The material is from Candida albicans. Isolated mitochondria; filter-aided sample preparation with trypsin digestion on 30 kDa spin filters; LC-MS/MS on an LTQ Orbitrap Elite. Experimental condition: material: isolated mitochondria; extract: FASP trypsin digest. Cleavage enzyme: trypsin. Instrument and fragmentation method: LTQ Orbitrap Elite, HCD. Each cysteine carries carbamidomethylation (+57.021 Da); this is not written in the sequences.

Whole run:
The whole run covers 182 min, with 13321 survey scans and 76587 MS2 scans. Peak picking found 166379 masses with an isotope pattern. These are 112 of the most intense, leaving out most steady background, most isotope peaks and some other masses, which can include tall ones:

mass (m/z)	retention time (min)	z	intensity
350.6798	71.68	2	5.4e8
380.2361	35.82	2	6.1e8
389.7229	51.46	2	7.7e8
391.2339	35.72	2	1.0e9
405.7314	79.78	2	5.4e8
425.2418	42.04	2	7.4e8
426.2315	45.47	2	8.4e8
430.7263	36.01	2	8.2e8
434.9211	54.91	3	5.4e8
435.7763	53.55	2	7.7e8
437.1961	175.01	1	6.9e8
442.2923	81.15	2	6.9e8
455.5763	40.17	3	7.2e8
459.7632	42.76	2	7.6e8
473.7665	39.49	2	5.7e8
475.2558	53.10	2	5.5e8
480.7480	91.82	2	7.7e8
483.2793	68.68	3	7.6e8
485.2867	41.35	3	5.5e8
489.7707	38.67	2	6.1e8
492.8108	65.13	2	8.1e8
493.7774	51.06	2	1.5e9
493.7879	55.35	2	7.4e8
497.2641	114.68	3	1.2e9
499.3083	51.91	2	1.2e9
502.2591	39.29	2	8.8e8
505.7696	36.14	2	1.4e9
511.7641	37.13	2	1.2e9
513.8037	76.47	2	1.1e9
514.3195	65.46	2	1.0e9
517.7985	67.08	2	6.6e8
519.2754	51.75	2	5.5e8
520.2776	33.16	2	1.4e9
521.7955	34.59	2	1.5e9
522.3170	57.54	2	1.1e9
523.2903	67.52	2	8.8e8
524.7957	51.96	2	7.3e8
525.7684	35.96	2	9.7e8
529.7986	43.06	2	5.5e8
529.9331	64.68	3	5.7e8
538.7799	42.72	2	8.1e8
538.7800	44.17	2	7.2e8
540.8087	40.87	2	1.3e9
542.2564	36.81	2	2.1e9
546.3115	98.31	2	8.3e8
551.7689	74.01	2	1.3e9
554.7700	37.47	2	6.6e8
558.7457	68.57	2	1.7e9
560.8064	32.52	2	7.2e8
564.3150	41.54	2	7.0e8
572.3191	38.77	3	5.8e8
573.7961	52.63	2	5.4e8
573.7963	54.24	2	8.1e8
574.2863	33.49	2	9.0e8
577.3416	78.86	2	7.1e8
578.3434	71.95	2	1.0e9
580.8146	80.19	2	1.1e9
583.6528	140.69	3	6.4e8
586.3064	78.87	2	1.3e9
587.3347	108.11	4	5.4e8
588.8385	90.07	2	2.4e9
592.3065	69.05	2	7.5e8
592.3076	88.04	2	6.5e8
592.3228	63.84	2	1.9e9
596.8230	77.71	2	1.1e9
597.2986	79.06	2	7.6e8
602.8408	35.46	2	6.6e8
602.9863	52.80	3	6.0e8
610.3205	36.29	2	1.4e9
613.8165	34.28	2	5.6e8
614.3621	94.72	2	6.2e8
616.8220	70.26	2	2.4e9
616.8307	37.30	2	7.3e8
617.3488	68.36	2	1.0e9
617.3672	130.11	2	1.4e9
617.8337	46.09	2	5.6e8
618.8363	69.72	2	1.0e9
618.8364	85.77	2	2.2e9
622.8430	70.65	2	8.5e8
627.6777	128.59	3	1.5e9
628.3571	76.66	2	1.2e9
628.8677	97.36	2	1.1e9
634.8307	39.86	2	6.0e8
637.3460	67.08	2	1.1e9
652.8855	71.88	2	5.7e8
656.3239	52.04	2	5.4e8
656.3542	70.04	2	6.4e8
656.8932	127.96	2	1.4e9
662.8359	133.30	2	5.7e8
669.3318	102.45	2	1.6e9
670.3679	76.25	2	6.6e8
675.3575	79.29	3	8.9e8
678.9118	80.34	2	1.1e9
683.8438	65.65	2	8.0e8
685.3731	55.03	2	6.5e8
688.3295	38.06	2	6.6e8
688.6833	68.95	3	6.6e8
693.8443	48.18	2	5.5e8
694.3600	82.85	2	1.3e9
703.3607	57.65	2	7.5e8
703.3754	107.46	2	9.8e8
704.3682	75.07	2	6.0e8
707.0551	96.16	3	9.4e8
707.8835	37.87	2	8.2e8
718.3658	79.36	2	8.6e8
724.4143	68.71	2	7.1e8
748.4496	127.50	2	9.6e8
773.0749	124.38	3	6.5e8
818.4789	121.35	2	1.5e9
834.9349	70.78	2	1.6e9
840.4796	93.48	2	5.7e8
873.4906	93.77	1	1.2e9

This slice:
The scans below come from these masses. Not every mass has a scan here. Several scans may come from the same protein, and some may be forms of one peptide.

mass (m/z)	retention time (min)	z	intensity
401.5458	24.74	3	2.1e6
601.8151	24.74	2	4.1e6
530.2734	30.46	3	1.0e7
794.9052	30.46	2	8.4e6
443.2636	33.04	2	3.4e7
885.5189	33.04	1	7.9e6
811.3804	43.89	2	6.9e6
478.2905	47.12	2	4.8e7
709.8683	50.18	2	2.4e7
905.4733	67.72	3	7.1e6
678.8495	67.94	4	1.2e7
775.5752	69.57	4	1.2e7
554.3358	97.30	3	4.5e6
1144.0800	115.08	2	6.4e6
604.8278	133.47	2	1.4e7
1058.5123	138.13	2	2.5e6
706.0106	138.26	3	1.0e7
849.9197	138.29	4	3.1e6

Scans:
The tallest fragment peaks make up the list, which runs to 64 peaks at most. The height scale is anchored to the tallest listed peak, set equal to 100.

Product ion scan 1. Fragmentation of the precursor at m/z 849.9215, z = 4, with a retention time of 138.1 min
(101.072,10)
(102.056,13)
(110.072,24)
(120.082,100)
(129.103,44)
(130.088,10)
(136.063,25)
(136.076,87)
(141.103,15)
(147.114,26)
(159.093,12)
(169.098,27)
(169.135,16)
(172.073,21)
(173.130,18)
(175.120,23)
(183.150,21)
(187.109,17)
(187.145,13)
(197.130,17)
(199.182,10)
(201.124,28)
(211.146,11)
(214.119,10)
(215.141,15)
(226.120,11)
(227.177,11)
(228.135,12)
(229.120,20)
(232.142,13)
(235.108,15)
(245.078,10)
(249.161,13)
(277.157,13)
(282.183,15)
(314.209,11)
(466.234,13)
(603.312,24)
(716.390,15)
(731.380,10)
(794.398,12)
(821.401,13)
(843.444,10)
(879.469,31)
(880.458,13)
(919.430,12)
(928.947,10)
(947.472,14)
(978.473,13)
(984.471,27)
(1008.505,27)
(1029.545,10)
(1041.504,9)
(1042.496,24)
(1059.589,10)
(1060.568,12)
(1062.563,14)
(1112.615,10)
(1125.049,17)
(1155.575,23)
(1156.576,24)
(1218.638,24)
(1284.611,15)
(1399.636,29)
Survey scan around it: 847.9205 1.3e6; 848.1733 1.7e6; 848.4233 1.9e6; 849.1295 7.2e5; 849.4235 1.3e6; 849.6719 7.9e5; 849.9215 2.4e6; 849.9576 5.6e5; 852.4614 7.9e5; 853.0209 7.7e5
Best hit: GNVTYTLSFYPALPVMSLQDYKDEEEEKK as its M+2 isotope - low, 60%
Source protein: Tricalbin (TCB1, A0A1D8PEY6), if the peptide is right
Identified fragments:
imm(F)	120.082
imm(Y)	136.076
y1-H2O	129.103
y25(3+)	1008.505
y16(2+)	984.471
y1	147.114
b2	172.073
y19(2+)	1125.049
internal-PAL	282.183
imm(E)	102.056
imm(Q)	101.072
y1-NH3	130.088
b7-H2O	731.380

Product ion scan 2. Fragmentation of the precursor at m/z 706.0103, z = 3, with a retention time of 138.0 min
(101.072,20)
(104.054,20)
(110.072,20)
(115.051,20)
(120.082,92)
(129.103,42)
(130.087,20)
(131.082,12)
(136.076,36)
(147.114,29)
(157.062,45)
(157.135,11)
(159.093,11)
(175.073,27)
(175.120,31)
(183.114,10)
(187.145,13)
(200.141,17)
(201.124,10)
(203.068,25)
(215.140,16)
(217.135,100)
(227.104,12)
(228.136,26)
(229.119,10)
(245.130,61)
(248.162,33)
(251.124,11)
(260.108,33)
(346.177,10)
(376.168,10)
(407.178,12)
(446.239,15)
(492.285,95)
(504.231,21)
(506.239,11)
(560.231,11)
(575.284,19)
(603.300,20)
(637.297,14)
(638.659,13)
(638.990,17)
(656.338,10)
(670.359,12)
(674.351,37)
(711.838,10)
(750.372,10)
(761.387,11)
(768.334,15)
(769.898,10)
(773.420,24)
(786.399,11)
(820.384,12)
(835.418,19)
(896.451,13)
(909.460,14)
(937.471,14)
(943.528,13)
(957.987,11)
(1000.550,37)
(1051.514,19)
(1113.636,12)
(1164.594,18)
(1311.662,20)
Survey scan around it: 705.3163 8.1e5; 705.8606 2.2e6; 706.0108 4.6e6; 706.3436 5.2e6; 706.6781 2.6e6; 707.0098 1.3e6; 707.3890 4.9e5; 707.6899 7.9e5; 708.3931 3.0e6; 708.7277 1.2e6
Best hit: SDPFMQVFLNSDKDPFTK - very high, 99%
Source protein: Tricalbin (TCB1, A0A1D8PEY6)
Identified fragments:
y4	492.285
imm(F)	120.082
y1-H2O	129.103
y2	248.162
y1	147.114
a2	175.073
b2	203.068
internal-PFMQ	504.231
y1-NH3	130.087
imm(M)	104.054
imm(Q)	101.072
y11	1311.662
internal-PFMQV	603.300
y14(2+)	835.418
y9	1051.514
y10	1164.594
y16(3+) isotope	638.990
y8	937.471
y16(3+)	638.659
internal-FMQ	407.178
y13-NH3(2+)	761.387
internal-PFMQVF	750.372
internal-PFM	376.168
internal-PFT	346.177
y11(2+)	656.338
y13(2+)	769.898

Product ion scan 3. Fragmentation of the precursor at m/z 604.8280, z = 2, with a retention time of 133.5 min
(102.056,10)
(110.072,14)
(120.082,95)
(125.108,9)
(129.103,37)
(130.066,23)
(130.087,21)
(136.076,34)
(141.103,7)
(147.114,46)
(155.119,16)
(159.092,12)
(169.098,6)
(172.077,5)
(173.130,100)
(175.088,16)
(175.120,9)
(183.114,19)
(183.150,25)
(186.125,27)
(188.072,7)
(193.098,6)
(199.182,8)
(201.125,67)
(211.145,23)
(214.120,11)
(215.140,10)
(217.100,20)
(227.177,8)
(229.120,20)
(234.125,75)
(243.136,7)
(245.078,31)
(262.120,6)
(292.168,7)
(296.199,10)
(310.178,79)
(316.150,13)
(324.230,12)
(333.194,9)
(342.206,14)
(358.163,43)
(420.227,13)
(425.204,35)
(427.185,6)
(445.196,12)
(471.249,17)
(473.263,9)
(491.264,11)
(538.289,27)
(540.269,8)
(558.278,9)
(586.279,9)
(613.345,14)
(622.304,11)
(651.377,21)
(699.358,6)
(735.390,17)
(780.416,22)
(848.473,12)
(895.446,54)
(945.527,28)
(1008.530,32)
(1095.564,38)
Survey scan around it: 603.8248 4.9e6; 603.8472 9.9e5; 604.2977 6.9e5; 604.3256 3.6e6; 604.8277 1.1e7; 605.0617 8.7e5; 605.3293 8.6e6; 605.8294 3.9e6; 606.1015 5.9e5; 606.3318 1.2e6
Best hit: LSLDELLDYK - very high, 99%
Source protein: Tricalbin (TCB1, A0A1D8PEY6)
Identified fragments:
a2	173.130
y2	310.178
b2	201.125
y7	895.446
y1	147.114
internal-LDE	358.163
y9	1095.564
y1-H2O	129.103
y3	425.204
imm(Y)	136.076
y8	1008.530
internal-DE	245.078
y4	538.289
y6	780.416
y5	651.377
y1-NH3	130.087
internal-LD	229.120
b2-H2O	183.114
internal-LDEL	471.249
internal-LLD	342.206
internal-SLD	316.150
internal-SLDE	445.196
b3-H2O	296.199
internal-EL-CO	215.140
imm(E)	102.056
b5	558.278
internal-LL	227.177
b5-H2O	540.269
internal-LL-CO	199.182
y2-H2O	292.168
internal-EL	243.136

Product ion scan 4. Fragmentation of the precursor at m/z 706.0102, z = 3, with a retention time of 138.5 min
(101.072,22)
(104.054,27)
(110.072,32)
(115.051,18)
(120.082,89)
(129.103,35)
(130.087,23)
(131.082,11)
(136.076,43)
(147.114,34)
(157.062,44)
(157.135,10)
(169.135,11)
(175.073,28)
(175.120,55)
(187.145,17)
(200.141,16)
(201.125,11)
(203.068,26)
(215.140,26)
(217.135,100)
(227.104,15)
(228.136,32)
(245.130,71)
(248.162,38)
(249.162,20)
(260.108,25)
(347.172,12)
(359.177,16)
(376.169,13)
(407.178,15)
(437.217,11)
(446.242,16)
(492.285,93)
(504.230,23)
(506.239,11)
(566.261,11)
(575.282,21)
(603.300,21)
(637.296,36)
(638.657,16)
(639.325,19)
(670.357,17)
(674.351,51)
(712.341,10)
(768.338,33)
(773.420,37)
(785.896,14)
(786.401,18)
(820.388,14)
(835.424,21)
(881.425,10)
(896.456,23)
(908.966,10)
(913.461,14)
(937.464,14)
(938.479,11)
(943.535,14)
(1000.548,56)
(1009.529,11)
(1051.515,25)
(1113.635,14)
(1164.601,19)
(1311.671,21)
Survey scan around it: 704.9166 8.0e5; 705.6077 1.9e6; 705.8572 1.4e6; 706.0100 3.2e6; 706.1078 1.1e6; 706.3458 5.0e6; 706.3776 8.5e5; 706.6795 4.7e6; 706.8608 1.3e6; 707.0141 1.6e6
Same precursor as scan 2. Shared peaks include scan 2's y2, y4, y8, y9, y10, y11, y14(2+) and y16(3+).
Best hit: SDPFMQVFLNSDKDPFTK - very high, 99%
Source protein: Tricalbin (TCB1, A0A1D8PEY6)
Identified fragments:
y4	492.285
imm(F)	120.082
y2	248.162
y1-H2O	129.103
y1	147.114
a2	175.073
imm(M)	104.054
b2	203.068
y9	1051.515
y1-NH3	130.087
internal-PFMQ	504.230
imm(Q)	101.072
internal-PFMQV	603.300
y11	1311.671
y14(2+)	835.424
y10	1164.601
y16(3+)	638.657
internal-MQV	359.177
internal-FMQ	407.178
y8	937.464
internal-PFM	376.169
y15(2+)	908.966

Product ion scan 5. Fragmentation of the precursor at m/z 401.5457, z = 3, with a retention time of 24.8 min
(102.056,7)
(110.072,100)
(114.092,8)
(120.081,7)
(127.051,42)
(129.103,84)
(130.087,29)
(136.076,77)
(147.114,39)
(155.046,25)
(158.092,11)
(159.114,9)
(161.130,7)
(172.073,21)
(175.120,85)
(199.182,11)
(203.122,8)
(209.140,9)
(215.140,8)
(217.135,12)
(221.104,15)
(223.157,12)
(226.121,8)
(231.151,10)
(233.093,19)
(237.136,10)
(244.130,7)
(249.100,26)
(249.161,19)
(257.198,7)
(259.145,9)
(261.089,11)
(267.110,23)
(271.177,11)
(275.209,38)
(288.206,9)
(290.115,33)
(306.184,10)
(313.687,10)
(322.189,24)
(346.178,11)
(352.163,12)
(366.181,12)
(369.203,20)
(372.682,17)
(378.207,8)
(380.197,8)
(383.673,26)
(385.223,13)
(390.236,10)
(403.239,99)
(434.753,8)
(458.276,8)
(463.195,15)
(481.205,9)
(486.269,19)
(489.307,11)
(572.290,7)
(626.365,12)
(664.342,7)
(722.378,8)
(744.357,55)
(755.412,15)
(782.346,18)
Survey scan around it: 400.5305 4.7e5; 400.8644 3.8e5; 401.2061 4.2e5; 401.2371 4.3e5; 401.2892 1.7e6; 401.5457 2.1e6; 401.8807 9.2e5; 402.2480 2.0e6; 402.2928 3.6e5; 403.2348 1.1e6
Best hit: GNYIEHVDKK - very high, 99%
Source protein: Tricalbin (TCB1, A0A1D8PEY6)
Identified fragments:
imm(H)	110.072
y1-H2O	129.103
imm(Y)	136.076
y1	147.114
y2	275.209
y1-NH3	130.087
b2-NH3	155.046
b2	172.073
y6-H2O(2+)	369.203
y6	755.412
internal-EHV	366.181
internal-HVD	352.163
y5	626.365
y4	489.307
y3	390.236
y5(2+)	313.687
internal-EHVD	481.205
internal-IEH	380.197
y7(2+)	434.753
y6(2+)	378.207
imm(E)	102.056
y2-H2O	257.198

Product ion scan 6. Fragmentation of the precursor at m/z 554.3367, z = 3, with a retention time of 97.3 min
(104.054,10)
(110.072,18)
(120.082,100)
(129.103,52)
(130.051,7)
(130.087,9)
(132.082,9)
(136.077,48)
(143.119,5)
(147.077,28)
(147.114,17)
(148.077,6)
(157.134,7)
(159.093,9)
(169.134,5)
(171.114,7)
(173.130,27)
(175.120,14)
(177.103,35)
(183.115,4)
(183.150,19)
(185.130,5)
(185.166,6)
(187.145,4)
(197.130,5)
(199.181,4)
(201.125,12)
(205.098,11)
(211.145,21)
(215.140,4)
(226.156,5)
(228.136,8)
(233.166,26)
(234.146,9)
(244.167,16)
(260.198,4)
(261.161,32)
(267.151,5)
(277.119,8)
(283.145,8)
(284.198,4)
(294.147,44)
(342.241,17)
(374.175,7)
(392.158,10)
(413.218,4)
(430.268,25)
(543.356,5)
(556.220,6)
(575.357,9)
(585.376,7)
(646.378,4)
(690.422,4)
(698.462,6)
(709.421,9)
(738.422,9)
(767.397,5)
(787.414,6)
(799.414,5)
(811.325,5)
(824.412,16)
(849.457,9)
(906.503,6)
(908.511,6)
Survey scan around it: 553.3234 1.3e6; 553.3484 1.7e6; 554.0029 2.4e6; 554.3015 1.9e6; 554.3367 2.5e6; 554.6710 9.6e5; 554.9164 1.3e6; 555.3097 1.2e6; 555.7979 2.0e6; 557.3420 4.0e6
Best hit: LSFKPEFILNVKPK as its M+1 isotope - high, 90%
Source protein: Tricalbin (TCB1, A0A1D8PEY6)
Identified fragments:
imm(F)	120.082
y1-H2O	129.103
a2	173.130
y1	147.114
y2	244.167
b2	201.125
y1-NH3	130.087
b7	849.457
y5	585.376
internal-PEF	374.175
y6	698.462
y2-H2O	226.156
b2-H2O	183.115

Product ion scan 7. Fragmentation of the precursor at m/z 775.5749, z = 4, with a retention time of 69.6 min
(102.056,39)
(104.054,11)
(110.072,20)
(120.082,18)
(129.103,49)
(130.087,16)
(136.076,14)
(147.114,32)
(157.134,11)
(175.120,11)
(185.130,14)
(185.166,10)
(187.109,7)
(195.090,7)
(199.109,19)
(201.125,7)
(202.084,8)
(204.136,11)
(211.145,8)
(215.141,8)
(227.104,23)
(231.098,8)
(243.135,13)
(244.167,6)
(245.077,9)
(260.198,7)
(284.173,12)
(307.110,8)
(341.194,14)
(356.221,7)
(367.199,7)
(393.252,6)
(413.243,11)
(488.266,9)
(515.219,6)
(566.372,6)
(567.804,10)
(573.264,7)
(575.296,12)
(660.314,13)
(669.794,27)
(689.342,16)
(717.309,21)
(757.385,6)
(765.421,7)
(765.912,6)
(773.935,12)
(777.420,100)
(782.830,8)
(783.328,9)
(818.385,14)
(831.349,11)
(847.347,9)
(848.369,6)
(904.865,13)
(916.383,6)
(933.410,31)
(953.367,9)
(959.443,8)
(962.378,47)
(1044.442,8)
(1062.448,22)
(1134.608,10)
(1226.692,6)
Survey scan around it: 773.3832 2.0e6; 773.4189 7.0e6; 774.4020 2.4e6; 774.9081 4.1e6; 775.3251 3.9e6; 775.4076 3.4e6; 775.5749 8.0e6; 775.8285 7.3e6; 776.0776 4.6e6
Best hit: KSNQDEEKTEEDMEDDLEDENSFGHK as its M+1 isotope - very high, 99%
Source protein: Tricalbin (TCB1, A0A1D8PEY6)
Identified fragments:
y1-H2O	129.103
b16(2+)	962.378
imm(E)	102.056
y1	147.114
y8	933.410
y9	1062.448
b12(2+)	717.309
imm(H)	110.072
b2-NH3	199.109
imm(F)	120.082
y1-NH3	130.087
y6	689.342
y3	341.194
y7	818.385
internal-LE	243.135
b15(2+)	904.865
y2	284.173
y5	575.296
b7	831.349
imm(M)	104.054
internal-DE	245.077
b16-H2O(2+)	953.367
b14(2+)	847.347
y4	488.266
b13(2+) isotope	783.328
b8	959.443
y9-H2O	1044.442
internal-LE-CO	215.141
internal-SN	202.084
b13(2+)	782.830
internal-TE	231.098
b5	573.264
internal-GH	195.090
y8-NH3	916.383

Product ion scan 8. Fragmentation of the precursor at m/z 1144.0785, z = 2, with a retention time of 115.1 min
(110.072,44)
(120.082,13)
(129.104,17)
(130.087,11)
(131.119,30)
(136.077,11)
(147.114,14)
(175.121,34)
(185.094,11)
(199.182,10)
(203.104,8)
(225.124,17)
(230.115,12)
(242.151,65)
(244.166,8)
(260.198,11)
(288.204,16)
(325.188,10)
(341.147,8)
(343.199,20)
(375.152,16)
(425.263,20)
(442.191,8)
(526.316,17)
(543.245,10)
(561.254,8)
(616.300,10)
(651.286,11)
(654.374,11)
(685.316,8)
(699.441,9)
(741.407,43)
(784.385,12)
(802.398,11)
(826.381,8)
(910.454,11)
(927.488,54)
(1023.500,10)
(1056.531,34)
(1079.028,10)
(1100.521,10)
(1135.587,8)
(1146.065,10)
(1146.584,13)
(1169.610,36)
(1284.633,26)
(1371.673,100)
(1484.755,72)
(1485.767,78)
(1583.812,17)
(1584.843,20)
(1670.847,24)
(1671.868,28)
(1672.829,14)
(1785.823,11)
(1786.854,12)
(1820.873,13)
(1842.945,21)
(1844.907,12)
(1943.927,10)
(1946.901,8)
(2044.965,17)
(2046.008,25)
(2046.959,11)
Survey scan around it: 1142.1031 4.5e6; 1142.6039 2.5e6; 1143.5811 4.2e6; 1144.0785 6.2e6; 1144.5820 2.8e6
Best hit: IQTTGDSVISDLEWSQTHLR as its M+1 isotope - very high, 99%
Source protein: Tricalbin (TCB1, A0A1D8PEY6)
Identified fragments:
y11	1371.673
y12 isotope	1485.767
y12	1484.755
b2	242.151
y7	927.488
imm(H)	110.072
y6	741.407
y9	1169.610
y8	1056.531
y1	175.121
y10	1284.633
y14	1670.847
y3	425.263
b3	343.199
b2-NH3	225.124
y4	526.316
y13	1583.812
y18	2044.965
y2	288.204
internal-TTGD	375.152
internal-QT	230.115
b8-H2O	784.385
y7-NH3	910.454
y5	654.374
b8	802.398
internal-TT-H2O	185.094
b11-NH3	1100.521
y17	1943.927
b3-H2O	325.188
b6	616.300
internal-TT	203.104
b7-H2O	685.316

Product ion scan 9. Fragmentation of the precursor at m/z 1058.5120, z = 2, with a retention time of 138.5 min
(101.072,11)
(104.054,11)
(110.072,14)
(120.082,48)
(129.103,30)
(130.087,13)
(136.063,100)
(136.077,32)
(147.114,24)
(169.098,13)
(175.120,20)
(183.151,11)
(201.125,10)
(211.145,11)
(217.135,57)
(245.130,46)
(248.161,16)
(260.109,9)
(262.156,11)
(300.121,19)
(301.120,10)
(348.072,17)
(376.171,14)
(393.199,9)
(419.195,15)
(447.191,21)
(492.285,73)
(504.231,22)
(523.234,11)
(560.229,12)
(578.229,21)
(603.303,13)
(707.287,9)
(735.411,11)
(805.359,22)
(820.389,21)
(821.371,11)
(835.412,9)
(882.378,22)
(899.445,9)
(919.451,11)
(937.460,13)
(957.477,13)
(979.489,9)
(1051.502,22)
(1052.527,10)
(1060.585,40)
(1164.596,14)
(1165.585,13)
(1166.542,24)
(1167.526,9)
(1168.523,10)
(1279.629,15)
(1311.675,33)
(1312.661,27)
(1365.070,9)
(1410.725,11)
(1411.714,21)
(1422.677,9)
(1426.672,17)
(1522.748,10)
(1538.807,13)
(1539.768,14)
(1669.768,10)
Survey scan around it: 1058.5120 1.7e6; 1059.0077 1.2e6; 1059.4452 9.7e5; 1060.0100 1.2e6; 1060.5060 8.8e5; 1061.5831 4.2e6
The same neutral mass as scan 2, in a different charge state. The peaks in common include scan 2's y1, y2, y4, y8, y9, y10, y11 and y14(2+).
Best hit: SDPFMQVFLNSDKDPFTK - very high, 99%
Source protein: Tricalbin (TCB1, A0A1D8PEY6)
Identified fragments:
y4	492.285
imm(F)	120.082
y11	1311.675
y1-H2O	129.103
y1	147.114
b7	805.359
y9	1051.502
internal-PFMQ	504.231
b5	578.229
b4	447.191
b3	300.121
y2	248.161
a4	419.195
internal-PFM	376.171
y10	1164.596
y1-NH3	130.087
y13	1538.807
internal-PFMQV	603.303
y8	937.460
y16(2+)	957.477
b5-H2O	560.229
imm(Q)	101.072
imm(M)	104.054
y6	735.411
y8-H2O	919.451
y12	1410.725
y14(2+)	835.412

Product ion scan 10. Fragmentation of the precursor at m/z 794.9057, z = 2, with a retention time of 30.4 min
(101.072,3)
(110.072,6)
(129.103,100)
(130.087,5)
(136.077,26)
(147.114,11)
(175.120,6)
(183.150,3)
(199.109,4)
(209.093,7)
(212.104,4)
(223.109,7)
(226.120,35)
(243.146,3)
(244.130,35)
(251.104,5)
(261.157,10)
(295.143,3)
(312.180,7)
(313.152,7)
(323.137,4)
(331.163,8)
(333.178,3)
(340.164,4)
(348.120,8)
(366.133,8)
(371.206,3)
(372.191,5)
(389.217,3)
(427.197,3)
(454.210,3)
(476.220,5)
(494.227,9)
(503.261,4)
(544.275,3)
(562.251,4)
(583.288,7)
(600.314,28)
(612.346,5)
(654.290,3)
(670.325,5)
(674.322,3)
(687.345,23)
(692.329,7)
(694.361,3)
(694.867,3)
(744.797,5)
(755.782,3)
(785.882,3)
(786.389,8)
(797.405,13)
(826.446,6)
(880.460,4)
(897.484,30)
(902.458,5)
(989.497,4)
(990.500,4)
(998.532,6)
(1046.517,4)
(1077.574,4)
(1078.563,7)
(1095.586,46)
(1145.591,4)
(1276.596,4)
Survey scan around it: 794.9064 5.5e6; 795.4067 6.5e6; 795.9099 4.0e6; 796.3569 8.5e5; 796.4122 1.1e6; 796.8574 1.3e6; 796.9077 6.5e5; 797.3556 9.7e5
Best hit: YSDKPTPISPNQNK - very high, 99%
Source protein: Uncharacterized protein (CAALFM_C103660WA, A0A1D8PD34)
Identified fragments:
y1-H2O	129.103
y10	1095.586
y2-NH3	244.130
y8	897.484
y5	600.314
imm(Y)	136.077
y6	687.345
y1	147.114
y2	261.157
b4	494.227
internal-SDK	331.163
b3	366.133
precursor-NH3(2+)	786.389
b3-H2O	348.120
b6	692.329
y10-NH3	1078.563
internal-SDK-H2O	313.152
y5-NH3	583.288
a2	223.109
y9	998.532
y1-NH3	130.087
y6-NH3	670.325
b2	251.104
y3-NH3	372.191
y11(2+)	612.346
b4-H2O	476.220
internal-PT	199.109
y10-H2O	1077.574
internal-PN	212.104
internal-PNQ	340.164
y8-NH3	880.460
b9 isotope	990.500
y4	503.261
b9	989.497
imm(Q)	101.072
internal-SPNQ	427.197
y3-H2O	371.206
y3	389.217
b6-H2O	674.322
y2-H2O	243.146
internal-PNQN	454.210

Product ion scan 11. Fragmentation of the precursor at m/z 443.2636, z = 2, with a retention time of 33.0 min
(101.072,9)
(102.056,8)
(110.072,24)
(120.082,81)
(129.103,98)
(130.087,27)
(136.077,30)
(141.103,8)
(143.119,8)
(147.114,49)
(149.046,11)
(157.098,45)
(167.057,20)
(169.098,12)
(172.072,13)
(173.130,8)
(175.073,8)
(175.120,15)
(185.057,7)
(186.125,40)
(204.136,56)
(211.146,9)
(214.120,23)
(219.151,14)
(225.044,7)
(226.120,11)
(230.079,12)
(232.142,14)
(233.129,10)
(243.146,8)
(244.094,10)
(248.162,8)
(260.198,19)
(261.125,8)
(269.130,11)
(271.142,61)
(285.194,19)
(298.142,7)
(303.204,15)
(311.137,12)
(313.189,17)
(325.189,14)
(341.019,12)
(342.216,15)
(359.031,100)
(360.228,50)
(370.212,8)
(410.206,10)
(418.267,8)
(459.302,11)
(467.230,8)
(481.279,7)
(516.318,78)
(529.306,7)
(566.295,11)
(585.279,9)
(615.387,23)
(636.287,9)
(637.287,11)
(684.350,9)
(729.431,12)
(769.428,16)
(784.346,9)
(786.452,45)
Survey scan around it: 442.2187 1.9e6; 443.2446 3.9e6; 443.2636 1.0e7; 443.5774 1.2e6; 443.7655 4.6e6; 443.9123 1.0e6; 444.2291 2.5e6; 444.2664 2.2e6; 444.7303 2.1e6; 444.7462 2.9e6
Best hit: VGNVGVGVGK - very high, 99%
Source protein: Tricalbin (TCB1, A0A1D8PEY6)
Identified fragments:
a2	129.103
y6	516.318
b3	271.142
y2	204.136
y4	360.228
y1	147.114
b2	157.098
y9	786.452
y2-H2O	186.125
y1-NH3	130.087
y7	615.387
internal-NV	214.120
y3-H2O	285.194
internal-VGVG	313.189
y9-NH3	769.428
y3	303.204
y4-H2O	342.216
internal-GN	172.072
y8	729.431
b7-NH3	566.295
b5-NH3	410.206
a3	243.146
b4	370.212

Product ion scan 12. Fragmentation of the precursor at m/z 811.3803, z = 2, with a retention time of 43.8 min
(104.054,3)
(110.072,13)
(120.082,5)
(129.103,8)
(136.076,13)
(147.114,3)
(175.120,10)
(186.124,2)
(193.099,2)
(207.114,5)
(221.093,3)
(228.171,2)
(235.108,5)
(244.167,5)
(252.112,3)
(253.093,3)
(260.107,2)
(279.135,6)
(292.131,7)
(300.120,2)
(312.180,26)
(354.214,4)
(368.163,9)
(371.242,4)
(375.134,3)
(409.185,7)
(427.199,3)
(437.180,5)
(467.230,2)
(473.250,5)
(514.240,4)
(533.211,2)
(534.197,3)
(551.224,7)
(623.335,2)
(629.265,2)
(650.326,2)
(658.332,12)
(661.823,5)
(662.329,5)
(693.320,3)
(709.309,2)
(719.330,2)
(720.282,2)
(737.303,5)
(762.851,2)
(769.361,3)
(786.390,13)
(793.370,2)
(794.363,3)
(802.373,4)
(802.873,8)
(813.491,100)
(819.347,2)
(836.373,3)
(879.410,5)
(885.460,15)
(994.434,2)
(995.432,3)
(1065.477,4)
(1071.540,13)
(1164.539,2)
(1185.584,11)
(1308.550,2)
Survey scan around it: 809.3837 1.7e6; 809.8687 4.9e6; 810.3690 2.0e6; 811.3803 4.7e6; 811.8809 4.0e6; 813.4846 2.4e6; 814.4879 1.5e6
Best hit: AYGYVADHLDSDHR as its M+3 isotope - high, 90%
Source protein: Uncharacterized protein (CAALFM_C103660WA, A0A1D8PD34)
Identified fragments:
y2	312.180
imm(H)	110.072
imm(Y)	136.076
y1	175.120
b3	292.131
b4-H2O	437.180
a2	207.114
b2	235.108
y7	879.410
y9	1065.477
y4	514.240
y3	427.199
y8 isotope	995.432
y8	994.434
y10	1164.539
y5	629.265

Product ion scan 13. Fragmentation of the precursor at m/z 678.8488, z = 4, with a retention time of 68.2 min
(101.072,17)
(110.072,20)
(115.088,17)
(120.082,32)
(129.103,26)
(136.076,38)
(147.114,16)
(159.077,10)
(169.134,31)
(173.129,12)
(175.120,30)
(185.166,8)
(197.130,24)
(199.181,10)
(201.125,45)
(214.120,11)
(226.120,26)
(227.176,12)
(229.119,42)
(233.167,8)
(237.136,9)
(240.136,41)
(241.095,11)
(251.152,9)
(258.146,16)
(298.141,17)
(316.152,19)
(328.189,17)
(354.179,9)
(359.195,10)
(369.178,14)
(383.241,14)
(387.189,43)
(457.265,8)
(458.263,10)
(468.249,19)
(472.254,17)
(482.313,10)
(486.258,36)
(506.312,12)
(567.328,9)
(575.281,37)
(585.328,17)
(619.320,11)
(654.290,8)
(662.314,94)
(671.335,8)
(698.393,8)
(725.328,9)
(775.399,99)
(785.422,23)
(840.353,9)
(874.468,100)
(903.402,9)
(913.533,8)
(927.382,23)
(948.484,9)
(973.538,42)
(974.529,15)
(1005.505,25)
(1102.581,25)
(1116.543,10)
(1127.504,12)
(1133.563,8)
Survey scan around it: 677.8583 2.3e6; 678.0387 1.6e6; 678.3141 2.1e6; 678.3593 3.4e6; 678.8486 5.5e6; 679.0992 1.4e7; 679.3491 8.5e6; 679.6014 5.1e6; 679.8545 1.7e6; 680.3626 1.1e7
Best hit: VPPEKPSNIGTFSPQQGYSTDVHVK - high, 90%
Source protein: Uncharacterized protein (CAALFM_C103660WA, A0A1D8PD34)
Identified fragments:
imm(Y)	136.076
imm(F)	120.082
a2	169.134
y1-H2O	129.103
y9	1005.505
b2	197.130
y7	785.422
imm(H)	110.072
internal-TDV	316.152
imm(Q)	101.072
internal-TDV-H2O	298.141
y1	147.114
y3	383.241
y4	482.313
y10-NH3	1116.543
y8	948.484
internal-PQQ	354.179
y10	1133.563
y6	698.393
y12-NH3(2+)	671.335

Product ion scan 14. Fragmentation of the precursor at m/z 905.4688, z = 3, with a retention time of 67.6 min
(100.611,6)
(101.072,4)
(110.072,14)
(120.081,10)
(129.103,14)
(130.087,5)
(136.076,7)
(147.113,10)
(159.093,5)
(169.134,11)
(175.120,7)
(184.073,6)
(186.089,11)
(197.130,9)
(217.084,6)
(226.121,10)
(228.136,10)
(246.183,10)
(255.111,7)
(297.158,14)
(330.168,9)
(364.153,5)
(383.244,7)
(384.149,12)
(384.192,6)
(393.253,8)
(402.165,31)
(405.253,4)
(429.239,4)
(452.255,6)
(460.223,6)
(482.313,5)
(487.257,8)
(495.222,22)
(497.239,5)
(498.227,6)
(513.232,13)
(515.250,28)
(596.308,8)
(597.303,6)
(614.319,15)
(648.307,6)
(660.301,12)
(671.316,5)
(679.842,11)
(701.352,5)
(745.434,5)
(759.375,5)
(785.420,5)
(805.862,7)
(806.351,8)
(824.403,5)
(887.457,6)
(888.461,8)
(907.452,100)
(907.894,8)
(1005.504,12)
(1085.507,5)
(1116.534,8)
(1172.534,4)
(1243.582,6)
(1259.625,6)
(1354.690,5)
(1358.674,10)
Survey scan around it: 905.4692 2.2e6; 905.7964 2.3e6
Best hit: VPPEKPSNIGTFSPQQGYSTDVHVK as its M+2 isotope - high, 90%
Source protein: Uncharacterized protein (CAALFM_C103660WA, A0A1D8PD34)
Identified fragments:
imm(H)	110.072
y1-H2O	129.103
y9	1005.504
a2	169.134
y12(2+)	679.842
y1	147.113
y2	246.183
y12	1358.674
imm(F)	120.081
b2	197.130
y10-NH3	1116.534
imm(Y)	136.076
y3	383.244
internal-FSPQ	460.223
internal-PPEK	452.255
y7	785.420
y4	482.313
y1-NH3	130.087
imm(Q)	101.072

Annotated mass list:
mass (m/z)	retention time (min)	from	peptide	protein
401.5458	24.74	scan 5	GNYIEHVDKK	TCB1
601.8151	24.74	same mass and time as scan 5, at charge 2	GNYIEHVDKK	TCB1
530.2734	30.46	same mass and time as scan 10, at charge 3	YSDKPTPISPNQNK	Uncharacterized protein (A0A1D8PD34)
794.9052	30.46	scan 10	YSDKPTPISPNQNK	Uncharacterized protein (A0A1D8PD34)
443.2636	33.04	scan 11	VGNVGVGVGK	TCB1
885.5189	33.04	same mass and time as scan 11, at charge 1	VGNVGVGVGK	TCB1
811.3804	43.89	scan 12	AYGYVADHLDSDHR as its M+3 isotope	Uncharacterized protein (A0A1D8PD34)
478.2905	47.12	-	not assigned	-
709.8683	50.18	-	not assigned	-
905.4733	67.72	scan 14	VPPEKPSNIGTFSPQQGYSTDVHVK as its M+2 isotope	Uncharacterized protein (A0A1D8PD34)
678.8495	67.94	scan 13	VPPEKPSNIGTFSPQQGYSTDVHVK	Uncharacterized protein (A0A1D8PD34)
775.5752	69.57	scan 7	KSNQDEEKTEEDMEDDLEDENSFGHK as its M+1 isotope	TCB1
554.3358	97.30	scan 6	LSFKPEFILNVKPK as its M+1 isotope	TCB1
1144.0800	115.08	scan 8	IQTTGDSVISDLEWSQTHLR as its M+1 isotope	TCB1
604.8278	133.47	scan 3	LSLDELLDYK	TCB1
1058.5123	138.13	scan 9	SDPFMQVFLNSDKDPFTK	TCB1
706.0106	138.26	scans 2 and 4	SDPFMQVFLNSDKDPFTK	TCB1
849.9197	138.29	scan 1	GNVTYTLSFYPALPVMSLQDYKDEEEEKK as its M+2 isotope (uncertain)	TCB1, if the peptide is right

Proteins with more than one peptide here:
- Scans 2, 3, 4, 5, 6, 7, 8, 9 and 11: 7 peptides of Tricalbin (TCB1, A0A1D8PEY6). These scans cover residues 788-797, 873-898, 901-910, 954-973, 1064-1081, 1163-1176 and 1185-1194 of its 1228 residues. Scan 1 may belong here too.
- Scans 10, 12, 13 and 14: 3 peptides of Uncharacterized protein (CAALFM_C103660WA, A0A1D8PD34). These scans cover residues 3-27 and 31-58 of its 79 residues.